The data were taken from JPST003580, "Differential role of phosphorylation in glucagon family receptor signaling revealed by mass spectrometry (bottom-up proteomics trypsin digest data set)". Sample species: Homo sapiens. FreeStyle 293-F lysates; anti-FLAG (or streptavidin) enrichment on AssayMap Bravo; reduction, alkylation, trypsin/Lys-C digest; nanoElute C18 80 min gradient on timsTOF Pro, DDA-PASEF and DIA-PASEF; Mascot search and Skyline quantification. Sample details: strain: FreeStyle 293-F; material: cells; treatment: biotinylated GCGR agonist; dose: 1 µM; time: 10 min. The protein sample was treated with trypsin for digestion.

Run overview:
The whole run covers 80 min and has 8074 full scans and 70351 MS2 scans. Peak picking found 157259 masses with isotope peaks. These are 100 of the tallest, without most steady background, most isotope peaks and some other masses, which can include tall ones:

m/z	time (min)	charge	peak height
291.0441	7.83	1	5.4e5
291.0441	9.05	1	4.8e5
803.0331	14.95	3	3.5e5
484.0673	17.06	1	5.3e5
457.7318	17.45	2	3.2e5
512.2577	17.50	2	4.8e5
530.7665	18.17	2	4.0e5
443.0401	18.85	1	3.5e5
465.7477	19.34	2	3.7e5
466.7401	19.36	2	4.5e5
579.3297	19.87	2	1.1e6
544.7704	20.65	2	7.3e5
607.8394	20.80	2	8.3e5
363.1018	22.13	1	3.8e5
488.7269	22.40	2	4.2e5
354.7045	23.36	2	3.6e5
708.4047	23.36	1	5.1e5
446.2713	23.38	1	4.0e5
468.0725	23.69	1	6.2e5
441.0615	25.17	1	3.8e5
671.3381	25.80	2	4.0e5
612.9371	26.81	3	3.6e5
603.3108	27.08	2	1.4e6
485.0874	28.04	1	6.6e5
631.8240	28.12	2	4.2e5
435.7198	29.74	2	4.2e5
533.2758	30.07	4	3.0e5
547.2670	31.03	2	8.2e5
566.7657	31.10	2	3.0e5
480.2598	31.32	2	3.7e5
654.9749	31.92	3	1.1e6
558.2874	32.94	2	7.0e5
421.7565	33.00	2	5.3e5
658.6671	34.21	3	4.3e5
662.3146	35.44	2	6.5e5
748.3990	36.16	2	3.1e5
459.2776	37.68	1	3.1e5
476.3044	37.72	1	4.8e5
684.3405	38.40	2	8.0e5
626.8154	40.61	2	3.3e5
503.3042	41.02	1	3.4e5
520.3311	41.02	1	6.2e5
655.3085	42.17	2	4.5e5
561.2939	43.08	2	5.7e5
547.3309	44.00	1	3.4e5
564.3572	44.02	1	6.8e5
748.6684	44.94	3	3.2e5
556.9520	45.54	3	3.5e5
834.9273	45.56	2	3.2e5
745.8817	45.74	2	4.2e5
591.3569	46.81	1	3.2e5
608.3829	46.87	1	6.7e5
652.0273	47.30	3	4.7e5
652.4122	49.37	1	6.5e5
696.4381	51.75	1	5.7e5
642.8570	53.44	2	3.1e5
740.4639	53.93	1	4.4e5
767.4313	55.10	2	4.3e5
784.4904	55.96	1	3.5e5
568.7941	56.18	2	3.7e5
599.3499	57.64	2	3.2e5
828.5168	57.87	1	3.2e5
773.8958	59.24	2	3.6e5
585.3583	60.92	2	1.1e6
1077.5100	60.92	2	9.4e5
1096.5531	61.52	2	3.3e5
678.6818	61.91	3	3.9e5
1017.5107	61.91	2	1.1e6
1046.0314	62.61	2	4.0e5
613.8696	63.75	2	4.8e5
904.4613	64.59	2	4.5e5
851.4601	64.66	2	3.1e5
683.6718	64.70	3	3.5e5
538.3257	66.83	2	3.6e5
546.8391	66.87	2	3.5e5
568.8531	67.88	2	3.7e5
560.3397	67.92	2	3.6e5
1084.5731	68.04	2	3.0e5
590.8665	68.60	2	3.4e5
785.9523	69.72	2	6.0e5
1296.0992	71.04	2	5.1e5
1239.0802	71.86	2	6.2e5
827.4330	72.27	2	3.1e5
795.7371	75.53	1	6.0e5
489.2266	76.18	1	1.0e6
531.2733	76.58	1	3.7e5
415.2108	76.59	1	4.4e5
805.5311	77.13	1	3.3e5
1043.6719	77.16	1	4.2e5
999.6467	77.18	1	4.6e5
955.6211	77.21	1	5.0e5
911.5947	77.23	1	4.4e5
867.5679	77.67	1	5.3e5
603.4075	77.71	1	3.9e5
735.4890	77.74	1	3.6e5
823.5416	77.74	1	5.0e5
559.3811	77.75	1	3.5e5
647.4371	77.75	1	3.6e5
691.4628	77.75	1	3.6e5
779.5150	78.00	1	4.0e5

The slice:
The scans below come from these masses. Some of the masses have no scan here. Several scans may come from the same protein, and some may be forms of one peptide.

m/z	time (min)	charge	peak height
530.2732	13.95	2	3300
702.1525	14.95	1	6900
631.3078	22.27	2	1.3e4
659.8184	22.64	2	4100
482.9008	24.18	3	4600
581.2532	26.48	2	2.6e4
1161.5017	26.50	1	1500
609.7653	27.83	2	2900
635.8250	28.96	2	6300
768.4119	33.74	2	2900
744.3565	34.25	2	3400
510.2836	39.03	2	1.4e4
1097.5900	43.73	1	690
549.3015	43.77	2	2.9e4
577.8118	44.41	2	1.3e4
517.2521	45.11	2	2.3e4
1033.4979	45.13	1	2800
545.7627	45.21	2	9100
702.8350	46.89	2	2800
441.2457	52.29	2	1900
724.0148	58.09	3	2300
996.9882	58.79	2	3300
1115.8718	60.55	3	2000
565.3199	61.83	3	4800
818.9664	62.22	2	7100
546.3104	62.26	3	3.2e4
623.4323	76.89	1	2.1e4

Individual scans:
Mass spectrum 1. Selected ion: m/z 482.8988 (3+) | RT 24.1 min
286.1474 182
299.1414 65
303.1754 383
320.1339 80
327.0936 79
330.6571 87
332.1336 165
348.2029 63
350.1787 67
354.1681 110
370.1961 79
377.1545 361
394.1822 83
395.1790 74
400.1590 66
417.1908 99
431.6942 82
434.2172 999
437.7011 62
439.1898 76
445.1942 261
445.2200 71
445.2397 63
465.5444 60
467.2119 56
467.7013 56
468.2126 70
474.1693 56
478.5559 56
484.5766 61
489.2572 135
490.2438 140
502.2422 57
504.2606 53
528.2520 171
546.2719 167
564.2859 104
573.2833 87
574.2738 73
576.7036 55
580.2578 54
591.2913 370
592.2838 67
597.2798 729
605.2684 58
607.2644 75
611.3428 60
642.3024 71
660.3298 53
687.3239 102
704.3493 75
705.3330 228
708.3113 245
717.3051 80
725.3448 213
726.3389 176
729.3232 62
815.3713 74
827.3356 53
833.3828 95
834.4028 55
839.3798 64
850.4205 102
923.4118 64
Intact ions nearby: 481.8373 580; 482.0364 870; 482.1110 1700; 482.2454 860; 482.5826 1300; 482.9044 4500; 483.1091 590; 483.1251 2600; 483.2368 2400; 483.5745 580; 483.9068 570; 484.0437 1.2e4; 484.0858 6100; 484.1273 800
Peak annotations: y2 = 303.18, y3 = 434.22, y4 = 597.28, y4++ = 299.14, y5 = 725.34, y6 = 839.38, b3 = 394.18, b7 = 850.42, y2-NH3 = 286.15, y3-NH3 = 417.19, y4-NH3 = 580.26, y5-NH3 = 708.31, y7-NH3 = 923.41, b3-NH3 = 377.15, b4-H2O = 489.26, b4-NH3 = 490.24, b5-NH3 = 591.29, b6-H2O = 704.35, b6-NH3 = 705.33, b7-NH3 = 833.38
Sequences that fit:
1. QAH[+57.0215]LTNQYMQR [45%]
2. [+57.0215]-QAHLTNQYMQR [20%]
Protein: Polyadenylate-binding protein 1 (PABPC1, P11940), if the peptide is right

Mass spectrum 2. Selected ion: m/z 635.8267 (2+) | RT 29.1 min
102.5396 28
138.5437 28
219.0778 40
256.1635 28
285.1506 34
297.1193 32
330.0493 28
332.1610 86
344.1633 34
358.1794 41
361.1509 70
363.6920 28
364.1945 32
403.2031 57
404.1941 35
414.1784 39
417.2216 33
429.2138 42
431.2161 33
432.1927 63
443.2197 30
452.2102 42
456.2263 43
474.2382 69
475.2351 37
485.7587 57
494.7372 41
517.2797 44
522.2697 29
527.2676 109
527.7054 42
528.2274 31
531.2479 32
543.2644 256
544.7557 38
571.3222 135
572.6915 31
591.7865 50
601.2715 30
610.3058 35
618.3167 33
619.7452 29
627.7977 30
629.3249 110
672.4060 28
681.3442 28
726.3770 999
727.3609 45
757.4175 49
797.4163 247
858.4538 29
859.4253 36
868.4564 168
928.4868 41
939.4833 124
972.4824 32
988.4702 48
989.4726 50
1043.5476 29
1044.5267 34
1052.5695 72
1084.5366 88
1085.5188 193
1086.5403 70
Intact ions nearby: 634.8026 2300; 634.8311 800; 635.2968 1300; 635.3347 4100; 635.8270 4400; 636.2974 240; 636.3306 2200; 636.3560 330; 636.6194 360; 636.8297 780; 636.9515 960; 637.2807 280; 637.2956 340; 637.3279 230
Peak annotations: y5 = 629.32, y6 = 726.38, y6++ = 363.69, y7 = 797.42, y8 = 868.46, y9 = 939.48, y10 = 1052.57, b2 = 219.08, b3 = 332.16, b4 = 403.20, b5 = 474.24, b5-H2O = 456.23, b6-H2O = 527.27, int LAA = 256.16, int PPQE = 452.21
Sequences that fit:
1. SMLAAAPPQEQK [99%]
Protein: Polyadenylate-binding protein 4 (PABPC4, Q13310)

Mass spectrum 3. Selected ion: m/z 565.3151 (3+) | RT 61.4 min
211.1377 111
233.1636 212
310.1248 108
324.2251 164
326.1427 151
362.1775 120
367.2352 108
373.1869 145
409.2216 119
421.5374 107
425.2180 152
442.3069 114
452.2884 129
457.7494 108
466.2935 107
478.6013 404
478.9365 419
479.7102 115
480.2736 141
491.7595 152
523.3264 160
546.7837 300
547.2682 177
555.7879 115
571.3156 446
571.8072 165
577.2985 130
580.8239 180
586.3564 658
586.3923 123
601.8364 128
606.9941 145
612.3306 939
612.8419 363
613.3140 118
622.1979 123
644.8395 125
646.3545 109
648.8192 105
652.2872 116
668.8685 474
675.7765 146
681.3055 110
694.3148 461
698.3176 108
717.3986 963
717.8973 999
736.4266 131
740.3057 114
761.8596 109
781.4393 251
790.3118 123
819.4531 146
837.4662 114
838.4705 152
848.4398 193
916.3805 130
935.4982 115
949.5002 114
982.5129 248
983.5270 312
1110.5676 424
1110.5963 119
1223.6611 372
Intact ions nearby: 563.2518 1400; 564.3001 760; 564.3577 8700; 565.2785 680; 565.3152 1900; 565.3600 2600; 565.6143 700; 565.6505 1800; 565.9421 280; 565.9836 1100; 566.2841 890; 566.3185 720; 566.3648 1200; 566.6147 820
Peak annotations: y6 = 586.36, y9 = 982.51, y9++ = 491.76, y10 = 1110.57, y10++ = 555.79, y11 = 1223.66, y11++ = 612.33, y12++ = 668.87, y13++ = 717.40, y13+++ = 478.60, y10-H2O++ = 546.78, b11-H2O++ = 644.84, a2 = 233.16, int PLI = 324.23, int PLIQ = 452.29, int PLIQA = 523.33, y13+++ isotope = 478.94, y13++ isotope = 717.90
Sequences that fit:
1. LFPLIQAMH[+57.0215]PTLAGK [25%]
2. LFPLIQAM[+57.0215]HPTLAGK [15%]
Protein: Polyadenylate-binding protein 1 (PABPC1, P11940) (or a close relative), if the peptide is right

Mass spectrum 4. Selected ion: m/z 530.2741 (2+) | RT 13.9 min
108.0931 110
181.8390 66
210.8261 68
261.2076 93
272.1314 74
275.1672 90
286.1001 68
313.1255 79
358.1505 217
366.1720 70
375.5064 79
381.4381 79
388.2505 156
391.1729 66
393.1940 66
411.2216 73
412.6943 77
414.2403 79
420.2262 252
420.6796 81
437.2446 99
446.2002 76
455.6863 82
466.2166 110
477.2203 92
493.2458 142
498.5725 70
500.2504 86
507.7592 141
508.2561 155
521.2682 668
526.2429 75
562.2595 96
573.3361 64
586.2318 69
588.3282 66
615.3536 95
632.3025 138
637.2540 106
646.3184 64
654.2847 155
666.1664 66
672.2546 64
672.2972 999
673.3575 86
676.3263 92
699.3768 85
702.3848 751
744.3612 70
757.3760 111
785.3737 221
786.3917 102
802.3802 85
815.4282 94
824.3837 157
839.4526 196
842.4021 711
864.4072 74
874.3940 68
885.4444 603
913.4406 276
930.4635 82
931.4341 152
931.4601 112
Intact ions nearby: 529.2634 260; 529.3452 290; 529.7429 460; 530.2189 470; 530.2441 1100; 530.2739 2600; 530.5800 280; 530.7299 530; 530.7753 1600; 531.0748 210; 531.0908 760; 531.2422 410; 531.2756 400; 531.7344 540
Peak annotations: y3 = 275.17, y4 = 388.25, y6 = 588.33, y8++ = 437.24, b4++ = 272.13, b5 = 672.30, b6 = 785.37, b6++ = 393.19, b7 = 842.40, b8 = 913.44, y7-H2O = 699.38, b5-H2O = 654.28, b7-H2O = 824.38, b7-H2O++ = 412.69, a8 = 885.44, parent-H2O++ = 521.27
Sequences that fit:
1. [+57.0215]-EREAELGAK [40%]
2. E[+57.0215]REAELGAK [40%]
3. ERE[+57.0215]AELGAK [5%]
Protein: Polyadenylate-binding protein 4 (PABPC4, Q13310)

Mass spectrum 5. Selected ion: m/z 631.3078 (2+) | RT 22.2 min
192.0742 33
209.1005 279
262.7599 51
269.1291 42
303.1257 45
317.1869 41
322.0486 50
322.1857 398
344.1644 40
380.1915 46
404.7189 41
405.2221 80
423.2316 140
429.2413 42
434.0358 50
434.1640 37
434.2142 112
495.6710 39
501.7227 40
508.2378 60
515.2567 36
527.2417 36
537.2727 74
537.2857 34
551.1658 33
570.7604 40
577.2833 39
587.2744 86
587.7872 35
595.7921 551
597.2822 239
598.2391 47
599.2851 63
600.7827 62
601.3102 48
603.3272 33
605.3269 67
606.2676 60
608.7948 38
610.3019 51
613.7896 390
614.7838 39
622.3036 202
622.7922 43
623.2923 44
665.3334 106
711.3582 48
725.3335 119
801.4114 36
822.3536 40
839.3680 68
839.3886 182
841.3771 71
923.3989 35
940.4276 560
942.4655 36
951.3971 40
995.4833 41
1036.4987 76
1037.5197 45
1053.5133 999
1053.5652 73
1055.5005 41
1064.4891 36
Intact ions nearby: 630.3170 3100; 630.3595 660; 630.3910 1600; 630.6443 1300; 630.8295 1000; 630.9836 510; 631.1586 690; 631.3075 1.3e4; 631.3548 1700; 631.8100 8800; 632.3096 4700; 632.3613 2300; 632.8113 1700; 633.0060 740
Peak annotations: y3 = 434.21, y4 = 597.28, y5 = 725.33, y6 = 839.39, y7 = 940.43, y8 = 1053.51, y9++ = 595.79, b2 = 209.10, b3 = 322.19, b4 = 423.23, b5 = 537.27, b6 = 665.33, y6-NH3 = 822.35, y7-NH3 = 923.40, y8-NH3 = 1036.50, y9-NH3++ = 587.27, b4-H2O = 405.22, parent-H2O++ = 622.30, parent-NH3++ = 622.79, parent-NH3++ isotope = 623.29
Sequences that fit:
1. AHLTNQYMQR [99%]
Protein: Polyadenylate-binding protein 1 (PABPC1, P11940) (or a close relative)

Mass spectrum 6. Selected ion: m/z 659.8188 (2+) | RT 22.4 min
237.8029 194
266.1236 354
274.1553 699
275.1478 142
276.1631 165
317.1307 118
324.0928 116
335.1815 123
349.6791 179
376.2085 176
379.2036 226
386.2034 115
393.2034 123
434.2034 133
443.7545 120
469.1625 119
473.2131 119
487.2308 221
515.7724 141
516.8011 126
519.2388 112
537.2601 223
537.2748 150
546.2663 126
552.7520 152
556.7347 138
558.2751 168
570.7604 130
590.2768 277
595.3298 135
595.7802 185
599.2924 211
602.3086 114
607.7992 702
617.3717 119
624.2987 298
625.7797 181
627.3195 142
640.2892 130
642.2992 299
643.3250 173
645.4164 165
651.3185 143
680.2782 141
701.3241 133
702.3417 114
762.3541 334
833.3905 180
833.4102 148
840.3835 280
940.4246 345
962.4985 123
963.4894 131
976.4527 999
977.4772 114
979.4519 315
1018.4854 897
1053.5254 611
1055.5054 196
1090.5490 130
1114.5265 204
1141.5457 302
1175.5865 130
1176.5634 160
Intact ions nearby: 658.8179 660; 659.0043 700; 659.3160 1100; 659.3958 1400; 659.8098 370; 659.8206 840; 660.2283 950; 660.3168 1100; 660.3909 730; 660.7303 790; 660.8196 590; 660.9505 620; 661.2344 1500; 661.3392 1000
Peak annotations: y7 = 940.42, y9++ = 624.30, b2 = 266.12, b3 = 379.20, b7-H2O++ = 434.20
Sequences that fit:
1. AH[+57.0215]LTNQYMQR [30%]
Protein: Polyadenylate-binding protein 1 (PABPC1, P11940) (or a close relative), if the peptide is right

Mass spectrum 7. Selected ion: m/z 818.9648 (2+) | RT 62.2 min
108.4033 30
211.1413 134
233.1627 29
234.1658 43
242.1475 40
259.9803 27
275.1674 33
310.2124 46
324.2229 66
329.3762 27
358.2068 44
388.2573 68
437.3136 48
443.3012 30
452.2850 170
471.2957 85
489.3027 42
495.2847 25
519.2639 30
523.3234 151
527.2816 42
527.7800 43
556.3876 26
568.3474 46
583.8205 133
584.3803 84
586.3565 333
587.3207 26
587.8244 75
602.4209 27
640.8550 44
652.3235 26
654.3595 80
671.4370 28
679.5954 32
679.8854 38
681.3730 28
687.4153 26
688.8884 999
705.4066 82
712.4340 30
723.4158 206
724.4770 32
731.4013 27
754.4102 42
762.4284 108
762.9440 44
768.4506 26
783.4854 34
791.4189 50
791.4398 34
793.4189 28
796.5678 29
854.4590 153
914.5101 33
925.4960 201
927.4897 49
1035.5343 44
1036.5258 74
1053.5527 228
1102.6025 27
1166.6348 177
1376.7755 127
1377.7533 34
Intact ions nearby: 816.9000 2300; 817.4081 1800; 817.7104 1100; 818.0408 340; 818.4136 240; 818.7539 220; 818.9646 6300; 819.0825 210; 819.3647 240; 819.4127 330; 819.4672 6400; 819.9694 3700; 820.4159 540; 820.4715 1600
Peak annotations: y3 = 275.17, y4 = 388.26, y5 = 489.30, y6 = 586.36, y7 = 723.42, y8 = 854.46, y9 = 925.50, y10 = 1053.55, y10++ = 527.28, y11 = 1166.63, y11++ = 583.82, y13 = 1376.78, y13++ = 688.89, y14++ = 762.43, b3 = 358.21, b4 = 471.30, b5 = 584.38, b6 = 712.43, b7 = 783.49, b8 = 914.51, y6-H2O = 568.35, y7-H2O = 705.41, y10-H2O = 1035.53, y10-NH3 = 1036.53, y13-H2O++ = 679.89, a2 = 233.16, a4 = 443.30, a5 = 556.39, int PLIQ = 452.29, int PLIQA = 523.32, y10++ isotope = 527.78
Sequences that fit:
1. LFPLIQAMHPTLAGK [99%]
Protein: Polyadenylate-binding protein 1 (PABPC1, P11940) (or a close relative)

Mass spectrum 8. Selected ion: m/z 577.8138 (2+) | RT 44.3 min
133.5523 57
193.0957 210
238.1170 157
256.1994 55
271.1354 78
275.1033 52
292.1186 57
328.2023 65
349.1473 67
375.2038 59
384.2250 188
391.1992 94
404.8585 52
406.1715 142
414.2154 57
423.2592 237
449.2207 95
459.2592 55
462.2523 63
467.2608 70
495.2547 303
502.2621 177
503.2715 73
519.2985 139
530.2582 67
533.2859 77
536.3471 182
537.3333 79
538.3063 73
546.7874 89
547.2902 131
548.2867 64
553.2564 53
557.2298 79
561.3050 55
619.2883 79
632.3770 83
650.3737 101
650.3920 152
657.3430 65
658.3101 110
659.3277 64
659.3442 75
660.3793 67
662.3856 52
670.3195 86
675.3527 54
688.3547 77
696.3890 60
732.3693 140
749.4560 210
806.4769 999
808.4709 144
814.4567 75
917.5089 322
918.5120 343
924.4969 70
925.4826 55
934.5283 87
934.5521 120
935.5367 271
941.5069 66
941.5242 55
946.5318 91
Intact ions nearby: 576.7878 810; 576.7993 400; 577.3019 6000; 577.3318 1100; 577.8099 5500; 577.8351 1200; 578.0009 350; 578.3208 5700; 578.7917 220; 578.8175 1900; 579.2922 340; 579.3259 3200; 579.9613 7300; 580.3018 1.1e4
Peak annotations: y3 = 423.26, y4 = 536.35, y5 = 650.39, y6 = 749.46, y7 = 806.48, y8 = 934.53, b2 = 349.15, b3 = 406.17, b5 = 619.29, b6 = 732.37, y8-NH3 = 917.51, y8-NH3++ = 459.26, a1 = 193.10, int GVNL = 384.23, int NLY = 391.20, y8-NH3 isotope = 918.51
Sequences that fit:
1. [+57.0215]-YQGVNLYIK [90%]
Protein: Polyadenylate-binding protein 4 (PABPC4, Q13310)

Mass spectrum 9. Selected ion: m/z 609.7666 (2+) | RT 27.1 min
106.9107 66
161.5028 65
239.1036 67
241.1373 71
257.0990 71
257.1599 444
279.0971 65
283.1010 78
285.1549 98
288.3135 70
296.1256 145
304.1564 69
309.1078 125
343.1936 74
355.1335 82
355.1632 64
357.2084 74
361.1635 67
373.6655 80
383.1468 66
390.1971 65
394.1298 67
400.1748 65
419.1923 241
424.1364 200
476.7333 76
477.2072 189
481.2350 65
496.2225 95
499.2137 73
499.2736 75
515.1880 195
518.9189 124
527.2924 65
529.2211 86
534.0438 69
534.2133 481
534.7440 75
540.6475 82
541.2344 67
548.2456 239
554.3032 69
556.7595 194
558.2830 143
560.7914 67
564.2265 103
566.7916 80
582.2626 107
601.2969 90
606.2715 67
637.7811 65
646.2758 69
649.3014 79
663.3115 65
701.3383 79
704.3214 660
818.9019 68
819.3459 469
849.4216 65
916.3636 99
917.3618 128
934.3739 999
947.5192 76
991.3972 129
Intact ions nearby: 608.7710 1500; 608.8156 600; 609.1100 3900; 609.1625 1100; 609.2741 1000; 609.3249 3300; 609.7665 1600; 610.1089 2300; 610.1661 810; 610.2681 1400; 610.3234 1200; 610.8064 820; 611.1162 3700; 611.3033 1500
Peak annotations: y2 = 304.16, y3 = 419.19, y4 = 534.21, y6 = 704.32, y7 = 819.35, y8 = 934.37, b2 = 285.15, b3 = 400.17, y8-H2O = 916.36, a2 = 257.16
Sequences that fit:
1. [+57.0215]-NLDDGIDDER [70%]
Protein: Polyadenylate-binding protein 1 (PABPC1, P11940) (or a close relative), if the peptide is right

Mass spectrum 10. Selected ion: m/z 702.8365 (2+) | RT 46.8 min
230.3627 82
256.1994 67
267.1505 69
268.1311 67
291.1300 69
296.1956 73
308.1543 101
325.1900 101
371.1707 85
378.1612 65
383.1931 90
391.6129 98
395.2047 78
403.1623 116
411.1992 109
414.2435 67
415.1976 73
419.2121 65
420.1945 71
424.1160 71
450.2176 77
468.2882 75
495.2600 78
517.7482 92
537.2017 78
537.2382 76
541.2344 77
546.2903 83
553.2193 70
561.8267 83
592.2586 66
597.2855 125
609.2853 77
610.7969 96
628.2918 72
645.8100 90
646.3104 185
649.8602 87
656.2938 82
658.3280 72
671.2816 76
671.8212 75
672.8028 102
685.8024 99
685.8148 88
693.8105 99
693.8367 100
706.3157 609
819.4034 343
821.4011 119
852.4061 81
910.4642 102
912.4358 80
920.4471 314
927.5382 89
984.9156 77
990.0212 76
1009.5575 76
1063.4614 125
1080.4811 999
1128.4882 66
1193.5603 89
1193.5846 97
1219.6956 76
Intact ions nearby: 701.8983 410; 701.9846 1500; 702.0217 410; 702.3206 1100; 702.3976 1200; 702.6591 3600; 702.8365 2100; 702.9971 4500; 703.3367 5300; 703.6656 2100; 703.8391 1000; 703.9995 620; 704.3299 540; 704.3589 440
Peak annotations: y4 = 546.29, y5 = 706.32, y6 = 819.40, y7 = 920.45, y8 = 1080.48, y9 = 1193.56, y9++ = 597.29, y10++ = 645.81, b3 = 325.19, y3-H2O = 415.20, y8-NH3 = 1063.46, b3-NH3 = 308.15, parent-H2O++ = 693.84, int C[+57.0215]LE = 403.16
Sequences that fit:
1. NPLC[+57.0215]TLC[+57.0215]LEER [99%]
Protein: Peroxisome biogenesis factor 10 (PEX10, O60683)

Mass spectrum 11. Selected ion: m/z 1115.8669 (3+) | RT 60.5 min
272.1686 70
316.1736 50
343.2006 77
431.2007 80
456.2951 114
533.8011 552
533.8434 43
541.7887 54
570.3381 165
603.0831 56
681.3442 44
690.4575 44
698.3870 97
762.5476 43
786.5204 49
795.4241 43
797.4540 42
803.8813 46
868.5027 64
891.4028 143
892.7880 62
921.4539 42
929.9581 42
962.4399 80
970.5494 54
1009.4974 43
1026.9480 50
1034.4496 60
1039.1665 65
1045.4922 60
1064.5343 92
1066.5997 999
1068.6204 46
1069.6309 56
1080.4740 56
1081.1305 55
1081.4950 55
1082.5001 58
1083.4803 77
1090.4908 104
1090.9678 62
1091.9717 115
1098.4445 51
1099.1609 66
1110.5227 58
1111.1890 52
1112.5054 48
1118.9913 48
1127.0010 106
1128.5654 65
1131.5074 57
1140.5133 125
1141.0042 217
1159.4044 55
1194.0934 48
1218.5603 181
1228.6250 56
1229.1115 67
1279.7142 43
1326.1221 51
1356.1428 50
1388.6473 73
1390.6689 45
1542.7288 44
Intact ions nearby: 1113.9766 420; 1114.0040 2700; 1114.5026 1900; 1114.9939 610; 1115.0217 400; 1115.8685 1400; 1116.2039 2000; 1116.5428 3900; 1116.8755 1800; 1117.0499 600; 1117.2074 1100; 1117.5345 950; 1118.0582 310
Peak annotations: y2 = 272.17, y4 = 456.30, y5 = 570.34, y6 = 698.39, y7 = 797.45, y8 = 868.50, y10 = 1066.60, y10++ = 533.80, y13 = 1279.71, y21++ = 1064.53, y22++ = 1128.57, y28++ = 1356.14, b3 = 316.17, b4 = 431.20, b10 = 891.40, b11 = 962.44, b12 = 1090.49, b13 = 1218.56, b15 = 1388.65
Sequences that fit:
1. LAMDFGGAGAAQQGLTDSC[+57.0215]QSGGVPTAVQNLAPR [90%]
Protein: Polyadenylate-binding protein 4 (PABPC4, Q13310)

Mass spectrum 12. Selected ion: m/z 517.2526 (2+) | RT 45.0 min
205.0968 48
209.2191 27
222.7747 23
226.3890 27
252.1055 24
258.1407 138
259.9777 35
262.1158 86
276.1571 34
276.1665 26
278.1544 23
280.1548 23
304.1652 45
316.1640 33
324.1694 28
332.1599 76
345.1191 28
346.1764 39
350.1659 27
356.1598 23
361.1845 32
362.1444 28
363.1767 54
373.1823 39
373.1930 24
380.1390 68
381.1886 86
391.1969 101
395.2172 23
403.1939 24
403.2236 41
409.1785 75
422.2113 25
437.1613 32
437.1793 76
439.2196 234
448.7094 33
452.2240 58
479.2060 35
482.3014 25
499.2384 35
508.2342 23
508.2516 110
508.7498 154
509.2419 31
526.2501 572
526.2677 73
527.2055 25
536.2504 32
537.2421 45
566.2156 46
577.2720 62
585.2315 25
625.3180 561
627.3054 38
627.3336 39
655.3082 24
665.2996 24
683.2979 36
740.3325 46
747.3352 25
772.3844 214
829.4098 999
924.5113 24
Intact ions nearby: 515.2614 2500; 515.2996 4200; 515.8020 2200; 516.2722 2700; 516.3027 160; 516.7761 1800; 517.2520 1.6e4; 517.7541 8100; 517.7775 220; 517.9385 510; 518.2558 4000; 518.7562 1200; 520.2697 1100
Peak annotations: y2 = 276.16, y3 = 439.22, y4 = 526.25, y5 = 625.32, y6 = 772.38, y7 = 829.41, b2 = 205.10, b3 = 262.12, b5 = 508.25, y2-H2O = 258.14, y4-H2O = 508.23, b6-H2O = 577.27, b7-H2O = 740.33, int GFV = 304.17, int GFVS = 391.20
Sequences that fit:
1. GFGFVSYEK [99%]
Protein: Polyadenylate-binding protein 4 (PABPC4, Q13310)

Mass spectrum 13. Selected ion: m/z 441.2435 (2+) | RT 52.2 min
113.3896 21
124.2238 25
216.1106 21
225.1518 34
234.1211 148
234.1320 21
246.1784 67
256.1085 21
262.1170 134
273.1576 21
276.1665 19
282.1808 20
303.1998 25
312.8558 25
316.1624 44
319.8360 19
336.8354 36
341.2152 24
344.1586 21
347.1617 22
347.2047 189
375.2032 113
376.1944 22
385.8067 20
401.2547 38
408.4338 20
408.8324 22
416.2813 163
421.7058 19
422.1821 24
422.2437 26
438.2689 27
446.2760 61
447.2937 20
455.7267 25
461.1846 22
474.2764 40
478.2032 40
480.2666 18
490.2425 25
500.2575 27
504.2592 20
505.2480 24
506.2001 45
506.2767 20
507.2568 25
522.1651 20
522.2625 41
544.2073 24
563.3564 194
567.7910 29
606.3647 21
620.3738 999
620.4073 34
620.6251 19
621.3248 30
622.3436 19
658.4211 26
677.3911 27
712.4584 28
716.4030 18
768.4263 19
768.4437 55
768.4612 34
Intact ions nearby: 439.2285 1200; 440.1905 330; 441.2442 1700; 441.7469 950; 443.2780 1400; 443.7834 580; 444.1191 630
Peak annotations: none made
Sequences that fit: unidentified

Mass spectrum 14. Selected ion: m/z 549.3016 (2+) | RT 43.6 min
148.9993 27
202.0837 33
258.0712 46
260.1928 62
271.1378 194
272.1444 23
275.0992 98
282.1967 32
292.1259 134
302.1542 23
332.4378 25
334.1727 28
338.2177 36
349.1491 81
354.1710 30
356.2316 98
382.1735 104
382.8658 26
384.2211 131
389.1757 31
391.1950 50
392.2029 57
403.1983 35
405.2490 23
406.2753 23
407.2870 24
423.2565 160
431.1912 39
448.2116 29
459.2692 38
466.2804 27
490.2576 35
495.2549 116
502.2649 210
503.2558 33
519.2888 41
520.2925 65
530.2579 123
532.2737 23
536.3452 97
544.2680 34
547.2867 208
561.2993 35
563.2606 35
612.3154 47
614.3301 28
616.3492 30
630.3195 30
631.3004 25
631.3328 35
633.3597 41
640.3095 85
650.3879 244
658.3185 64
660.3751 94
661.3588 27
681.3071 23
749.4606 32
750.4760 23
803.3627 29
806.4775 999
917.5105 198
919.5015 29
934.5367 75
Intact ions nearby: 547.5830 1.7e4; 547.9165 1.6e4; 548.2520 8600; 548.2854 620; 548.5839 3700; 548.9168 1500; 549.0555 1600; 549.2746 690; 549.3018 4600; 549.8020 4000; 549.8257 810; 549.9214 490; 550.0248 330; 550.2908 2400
Relative to scan 8, the neutral mass is about 57.02 Da lighter. The peaks in common include that scan's y3, y4, y5, y6, y7 and y8. Moved by the same mass: that scan's b2 to 292.13, b3 to 349.15.
Peak annotations: y2 = 260.19, y3 = 423.26, y4 = 536.35, y5 = 650.39, y6 = 749.46, y7 = 806.48, y8 = 934.54, b2 = 292.13, b3 = 349.15, b4 = 448.21, y3-H2O = 405.25, y5-NH3 = 633.36, y8-NH3 = 917.51, b2-NH3 = 275.10, b4-NH3 = 431.19, b6-NH3 = 658.32, int GVN = 271.14, int GVNL = 384.22, int NLY = 391.20
Sequences that fit:
1. YQGVNLYIK [99%]
Protein: Polyadenylate-binding protein 4 (PABPC4, Q13310)

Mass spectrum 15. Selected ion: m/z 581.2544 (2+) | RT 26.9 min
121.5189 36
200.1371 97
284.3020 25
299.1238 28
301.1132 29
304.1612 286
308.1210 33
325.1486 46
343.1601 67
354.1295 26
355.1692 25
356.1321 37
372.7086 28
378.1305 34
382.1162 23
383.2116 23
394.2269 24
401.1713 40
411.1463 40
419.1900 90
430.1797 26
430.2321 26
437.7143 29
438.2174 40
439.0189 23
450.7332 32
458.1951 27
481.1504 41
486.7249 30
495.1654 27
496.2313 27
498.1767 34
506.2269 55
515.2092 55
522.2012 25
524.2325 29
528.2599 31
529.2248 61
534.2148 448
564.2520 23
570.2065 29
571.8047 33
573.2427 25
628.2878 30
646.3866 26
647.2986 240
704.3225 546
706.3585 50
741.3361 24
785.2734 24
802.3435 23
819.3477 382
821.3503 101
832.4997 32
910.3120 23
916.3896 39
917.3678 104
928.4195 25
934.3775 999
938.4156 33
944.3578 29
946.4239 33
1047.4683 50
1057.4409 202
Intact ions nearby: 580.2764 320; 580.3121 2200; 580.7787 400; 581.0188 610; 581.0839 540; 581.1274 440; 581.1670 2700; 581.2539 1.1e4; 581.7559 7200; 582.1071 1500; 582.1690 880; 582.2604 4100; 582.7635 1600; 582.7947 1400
Peak annotations: y2 = 304.16, y3 = 419.19, y4 = 534.21, y5 = 647.30, y6 = 704.32, y7 = 819.35, y8 = 934.38, y9 = 1047.47, y9++ = 524.23, b3 = 343.16, b4 = 458.20, b5 = 515.21, b6 = 628.29, y3-H2O = 401.17, b3-H2O = 325.15, b5-NH3 = 498.18, a2 = 200.14
Sequences that fit:
1. NLDDGIDDER [99%]
Protein: Polyadenylate-binding protein 1 (PABPC1, P11940) (or a close relative)

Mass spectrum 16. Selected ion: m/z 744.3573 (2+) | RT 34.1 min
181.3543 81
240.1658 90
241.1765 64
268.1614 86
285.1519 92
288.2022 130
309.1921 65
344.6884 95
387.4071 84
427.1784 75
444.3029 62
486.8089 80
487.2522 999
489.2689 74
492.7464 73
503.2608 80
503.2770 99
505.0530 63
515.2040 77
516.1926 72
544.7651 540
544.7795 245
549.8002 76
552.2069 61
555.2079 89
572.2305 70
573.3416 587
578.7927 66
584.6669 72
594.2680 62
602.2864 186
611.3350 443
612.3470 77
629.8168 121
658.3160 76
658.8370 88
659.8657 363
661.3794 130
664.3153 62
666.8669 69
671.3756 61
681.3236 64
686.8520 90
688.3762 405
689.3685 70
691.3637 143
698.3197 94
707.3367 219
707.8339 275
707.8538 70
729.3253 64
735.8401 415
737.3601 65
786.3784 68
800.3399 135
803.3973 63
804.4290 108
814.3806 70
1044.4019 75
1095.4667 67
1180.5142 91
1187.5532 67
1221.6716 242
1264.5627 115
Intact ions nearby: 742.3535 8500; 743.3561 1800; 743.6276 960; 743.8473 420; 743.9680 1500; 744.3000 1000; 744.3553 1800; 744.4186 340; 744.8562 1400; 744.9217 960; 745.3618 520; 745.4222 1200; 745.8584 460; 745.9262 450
Peak annotations: y2 = 288.20, y3 = 444.30, y4 = 573.34, y5 = 688.38, y6 = 803.40, y8++ = 487.25, y9++ = 544.77, y10++ = 602.29, y11++ = 658.84, b2 = 285.15, b4 = 515.20, b5 = 572.23, b7 = 800.34, b9 = 1044.40, y6-NH3 = 786.38, b5-NH3 = 555.21, parent-NH3++ = 735.84
Sequences that fit:
1. [+57.0215]-NLDDGIDDERLR [70%]
Protein: Polyadenylate-binding protein 1 (PABPC1, P11940) (or a close relative), if the peptide is right

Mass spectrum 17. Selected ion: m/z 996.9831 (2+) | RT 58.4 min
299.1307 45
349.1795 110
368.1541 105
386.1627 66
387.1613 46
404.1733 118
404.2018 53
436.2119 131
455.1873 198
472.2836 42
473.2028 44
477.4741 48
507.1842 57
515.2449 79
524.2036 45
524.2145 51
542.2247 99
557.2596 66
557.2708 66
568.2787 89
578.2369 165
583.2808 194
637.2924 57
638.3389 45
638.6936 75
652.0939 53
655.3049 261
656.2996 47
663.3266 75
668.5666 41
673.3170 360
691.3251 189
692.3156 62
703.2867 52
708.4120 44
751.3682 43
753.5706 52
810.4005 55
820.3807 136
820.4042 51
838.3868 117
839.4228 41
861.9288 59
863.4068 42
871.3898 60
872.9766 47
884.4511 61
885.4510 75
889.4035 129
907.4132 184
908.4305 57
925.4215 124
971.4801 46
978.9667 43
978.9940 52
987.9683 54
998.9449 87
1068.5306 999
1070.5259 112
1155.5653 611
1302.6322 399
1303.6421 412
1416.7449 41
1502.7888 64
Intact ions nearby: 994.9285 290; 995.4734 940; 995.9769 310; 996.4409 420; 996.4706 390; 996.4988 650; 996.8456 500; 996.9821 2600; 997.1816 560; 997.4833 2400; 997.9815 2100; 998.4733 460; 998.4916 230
Peak annotations: y3 = 349.18, y4 = 436.21, y5 = 583.28, y8 = 884.45, y9 = 971.48, y10 = 1068.53, y11 = 1155.57, y12 = 1302.63, b5 = 404.17, b7 = 578.24, b8 = 691.33, b9 = 838.39, b10 = 925.42, b5-H2O = 386.16, b6-H2O = 473.20, b8-H2O = 673.32, b9-H2O = 820.38, b10-H2O = 907.41, a8 = 663.33, a9 = 810.40, parent-H2O++ = 987.97, y12 isotope = 1303.64
Sequences that fit:
1. SASSASSLFSPSSTLFSSSR [99%]
Protein: Pumilio homolog 1 (PUM1, Q14671)

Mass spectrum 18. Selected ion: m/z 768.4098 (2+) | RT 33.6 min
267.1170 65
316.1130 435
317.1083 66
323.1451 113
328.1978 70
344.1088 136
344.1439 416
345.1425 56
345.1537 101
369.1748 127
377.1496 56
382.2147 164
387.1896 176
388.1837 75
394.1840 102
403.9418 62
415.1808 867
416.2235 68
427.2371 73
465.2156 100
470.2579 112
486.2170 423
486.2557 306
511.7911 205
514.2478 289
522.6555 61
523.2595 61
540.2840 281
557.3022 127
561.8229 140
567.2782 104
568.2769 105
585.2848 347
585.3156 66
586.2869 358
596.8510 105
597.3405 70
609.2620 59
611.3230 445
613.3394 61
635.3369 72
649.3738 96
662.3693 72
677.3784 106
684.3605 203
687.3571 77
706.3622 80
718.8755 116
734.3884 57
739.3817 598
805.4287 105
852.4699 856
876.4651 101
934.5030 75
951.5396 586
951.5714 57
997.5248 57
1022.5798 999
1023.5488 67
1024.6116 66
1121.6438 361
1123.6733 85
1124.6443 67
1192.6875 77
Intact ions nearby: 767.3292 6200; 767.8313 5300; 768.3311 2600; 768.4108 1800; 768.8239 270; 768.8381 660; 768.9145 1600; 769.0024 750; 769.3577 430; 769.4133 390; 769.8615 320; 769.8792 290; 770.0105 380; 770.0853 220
Peak annotations: y4 = 540.28, y5 = 611.32, y6 = 739.38, y7 = 852.47, y8 = 951.54, y9 = 1022.58, y9++ = 511.79, y10 = 1121.64, y11 = 1192.69, y11++ = 596.85, y13++ = 718.88, b3 = 344.14, b4 = 415.18, b5 = 514.25, b6 = 585.28, b7 = 684.36, y3-H2O = 328.20, y4-NH3 = 523.26, y8-NH3 = 934.50, b6-H2O = 567.28, a4 = 387.19, a5 = 486.26, int DEA = 316.11, int H[+57.0215]Q = 323.15, int QAH[+57.0215] = 394.18
Sequences that fit:
1. VDEAVAVLQAH[+57.0215]QAK [75%]
Protein: Polyadenylate-binding protein 1 (PABPC1, P11940) (or a close relative), if the peptide is right

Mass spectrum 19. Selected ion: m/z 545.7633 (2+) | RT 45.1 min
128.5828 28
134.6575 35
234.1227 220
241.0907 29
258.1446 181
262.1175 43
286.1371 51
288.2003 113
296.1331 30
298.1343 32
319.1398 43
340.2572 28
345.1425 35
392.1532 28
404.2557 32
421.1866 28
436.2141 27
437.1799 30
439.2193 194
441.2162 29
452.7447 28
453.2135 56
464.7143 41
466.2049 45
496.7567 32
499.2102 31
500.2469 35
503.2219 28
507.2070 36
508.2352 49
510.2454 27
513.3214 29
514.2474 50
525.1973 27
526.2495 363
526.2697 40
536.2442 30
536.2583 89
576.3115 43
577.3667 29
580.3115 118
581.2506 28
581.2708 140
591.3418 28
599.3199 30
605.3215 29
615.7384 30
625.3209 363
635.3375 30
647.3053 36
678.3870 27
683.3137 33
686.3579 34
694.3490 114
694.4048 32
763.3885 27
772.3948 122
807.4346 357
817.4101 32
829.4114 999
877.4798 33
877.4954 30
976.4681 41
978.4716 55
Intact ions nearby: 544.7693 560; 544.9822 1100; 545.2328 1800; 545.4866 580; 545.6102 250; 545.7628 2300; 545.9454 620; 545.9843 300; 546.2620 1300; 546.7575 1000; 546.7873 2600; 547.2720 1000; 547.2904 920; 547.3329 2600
Relative to scan 12, this peptide measures about 57.02 Da heavier. Recurring here: that scan's y3, y4, y5, y6 and y7. Shifted by that mass: scan 12's b2 to 262.12, b3 to 319.14.
Peak annotations: y3 = 439.22, y4 = 526.25, y5 = 625.32, y6 = 772.39, y7 = 829.41, y8 = 976.47, b2 = 262.12, b3 = 319.14, b4 = 466.20, y2-H2O = 258.14, y4-H2O = 508.24, a2 = 234.12
Sequences that fit:
1. [+57.0215]-GFGFVSYEK [90%]
Protein: Polyadenylate-binding protein 4 (PABPC4, Q13310)

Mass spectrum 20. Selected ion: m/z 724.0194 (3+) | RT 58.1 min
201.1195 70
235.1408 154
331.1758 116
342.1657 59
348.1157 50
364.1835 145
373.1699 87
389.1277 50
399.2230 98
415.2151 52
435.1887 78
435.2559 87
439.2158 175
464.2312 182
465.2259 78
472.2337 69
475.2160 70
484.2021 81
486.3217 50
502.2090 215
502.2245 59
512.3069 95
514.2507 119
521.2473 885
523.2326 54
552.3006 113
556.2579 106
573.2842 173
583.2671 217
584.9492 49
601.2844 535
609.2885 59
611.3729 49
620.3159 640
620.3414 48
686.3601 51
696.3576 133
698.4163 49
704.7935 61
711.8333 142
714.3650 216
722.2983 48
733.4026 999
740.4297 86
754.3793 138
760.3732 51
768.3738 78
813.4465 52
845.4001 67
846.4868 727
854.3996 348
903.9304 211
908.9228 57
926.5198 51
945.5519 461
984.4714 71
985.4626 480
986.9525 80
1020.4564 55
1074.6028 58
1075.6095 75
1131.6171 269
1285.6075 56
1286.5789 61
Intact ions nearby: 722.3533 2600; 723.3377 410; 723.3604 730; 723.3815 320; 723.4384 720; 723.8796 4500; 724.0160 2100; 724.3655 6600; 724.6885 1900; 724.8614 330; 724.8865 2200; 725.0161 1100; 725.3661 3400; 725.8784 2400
Peak annotations: y3 = 439.22, y4 = 552.30, y6 = 754.38, y8 = 984.47, y11 = 1285.61, y12++ = 711.83, y13++ = 768.37, y15++ = 854.40, y16++ = 903.93, y17++ = 985.46, b2 = 201.12, b3 = 364.18, y15-H2O++ = 845.40, int YVGD = 435.19
Sequences that fit:
1. SLYVGDLHSDVTEAMLYEK [99%]
Protein: Polyadenylate-binding protein 4 (PABPC4, Q13310)

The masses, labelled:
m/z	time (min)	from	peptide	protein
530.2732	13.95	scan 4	[+57.0215]-EREAELGAK (site uncertain)	PABPC4
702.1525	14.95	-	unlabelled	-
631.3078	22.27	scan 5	AHLTNQYMQR	PABPC1 (or a close relative)
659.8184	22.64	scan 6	AH[+57.0215]LTNQYMQR (only a guess)	PABPC1 (or a close relative), if the peptide is right
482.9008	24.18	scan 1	QAH[+57.0215]LTNQYMQR (only a guess)	PABPC1, if the peptide is right
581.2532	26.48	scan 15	NLDDGIDDER	PABPC1 (or a close relative)
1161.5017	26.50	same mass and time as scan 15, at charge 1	NLDDGIDDER	PABPC1 (or a close relative)
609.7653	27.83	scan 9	[+57.0215]-NLDDGIDDER (uncertain)	PABPC1 (or a close relative), if the peptide is right
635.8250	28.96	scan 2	SMLAAAPPQEQK	PABPC4
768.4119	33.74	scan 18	VDEAVAVLQAH[+57.0215]QAK (uncertain)	PABPC1 (or a close relative), if the peptide is right
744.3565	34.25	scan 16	[+57.0215]-NLDDGIDDERLR (uncertain)	PABPC1 (or a close relative), if the peptide is right
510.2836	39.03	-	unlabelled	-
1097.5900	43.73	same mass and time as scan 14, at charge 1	YQGVNLYIK	PABPC4
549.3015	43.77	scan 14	YQGVNLYIK	PABPC4
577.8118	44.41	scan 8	[+57.0215]-YQGVNLYIK	PABPC4
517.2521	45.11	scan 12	GFGFVSYEK	PABPC4
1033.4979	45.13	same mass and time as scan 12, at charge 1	GFGFVSYEK	PABPC4
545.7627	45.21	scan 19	[+57.0215]-GFGFVSYEK	PABPC4
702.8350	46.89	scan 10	NPLC[+57.0215]TLC[+57.0215]LEER	PEX10
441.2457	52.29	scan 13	unlabelled	-
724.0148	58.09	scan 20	SLYVGDLHSDVTEAMLYEK	PABPC4
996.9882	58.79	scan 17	SASSASSLFSPSSTLFSSSR	PUM1
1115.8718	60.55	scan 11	LAMDFGGAGAAQQGLTDSC[+57.0215]QSGGVPTAVQNLAPR	PABPC4
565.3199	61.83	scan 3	LFPLIQAMH[+57.0215]PTLAGK (only a guess)	PABPC1 (or a close relative), if the peptide is right
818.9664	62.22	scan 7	LFPLIQAMHPTLAGK	PABPC1 (or a close relative)
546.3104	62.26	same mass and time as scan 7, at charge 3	LFPLIQAMHPTLAGK	PABPC1 (or a close relative)
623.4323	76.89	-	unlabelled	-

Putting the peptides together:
- Scans 2, 4, 8, 11, 12, 14, 19 and 20: 6 peptides of Polyadenylate-binding protein 4 (PABPC4, Q13310). These scans cover residues 12-30, 178-186, 232-240, 291-299, 476-509 and 557-568 of its 644 residues.
- Scans 5, 7 and 15: 3 peptides of Polyadenylate-binding protein 1 (PABPC1, P11940). These scans cover residues 300-309, 376-385 and 566-580 of its 636 residues. Each could also come from a close relative. Scans 1, 3, 6, 9, 16 and 18 may belong here too.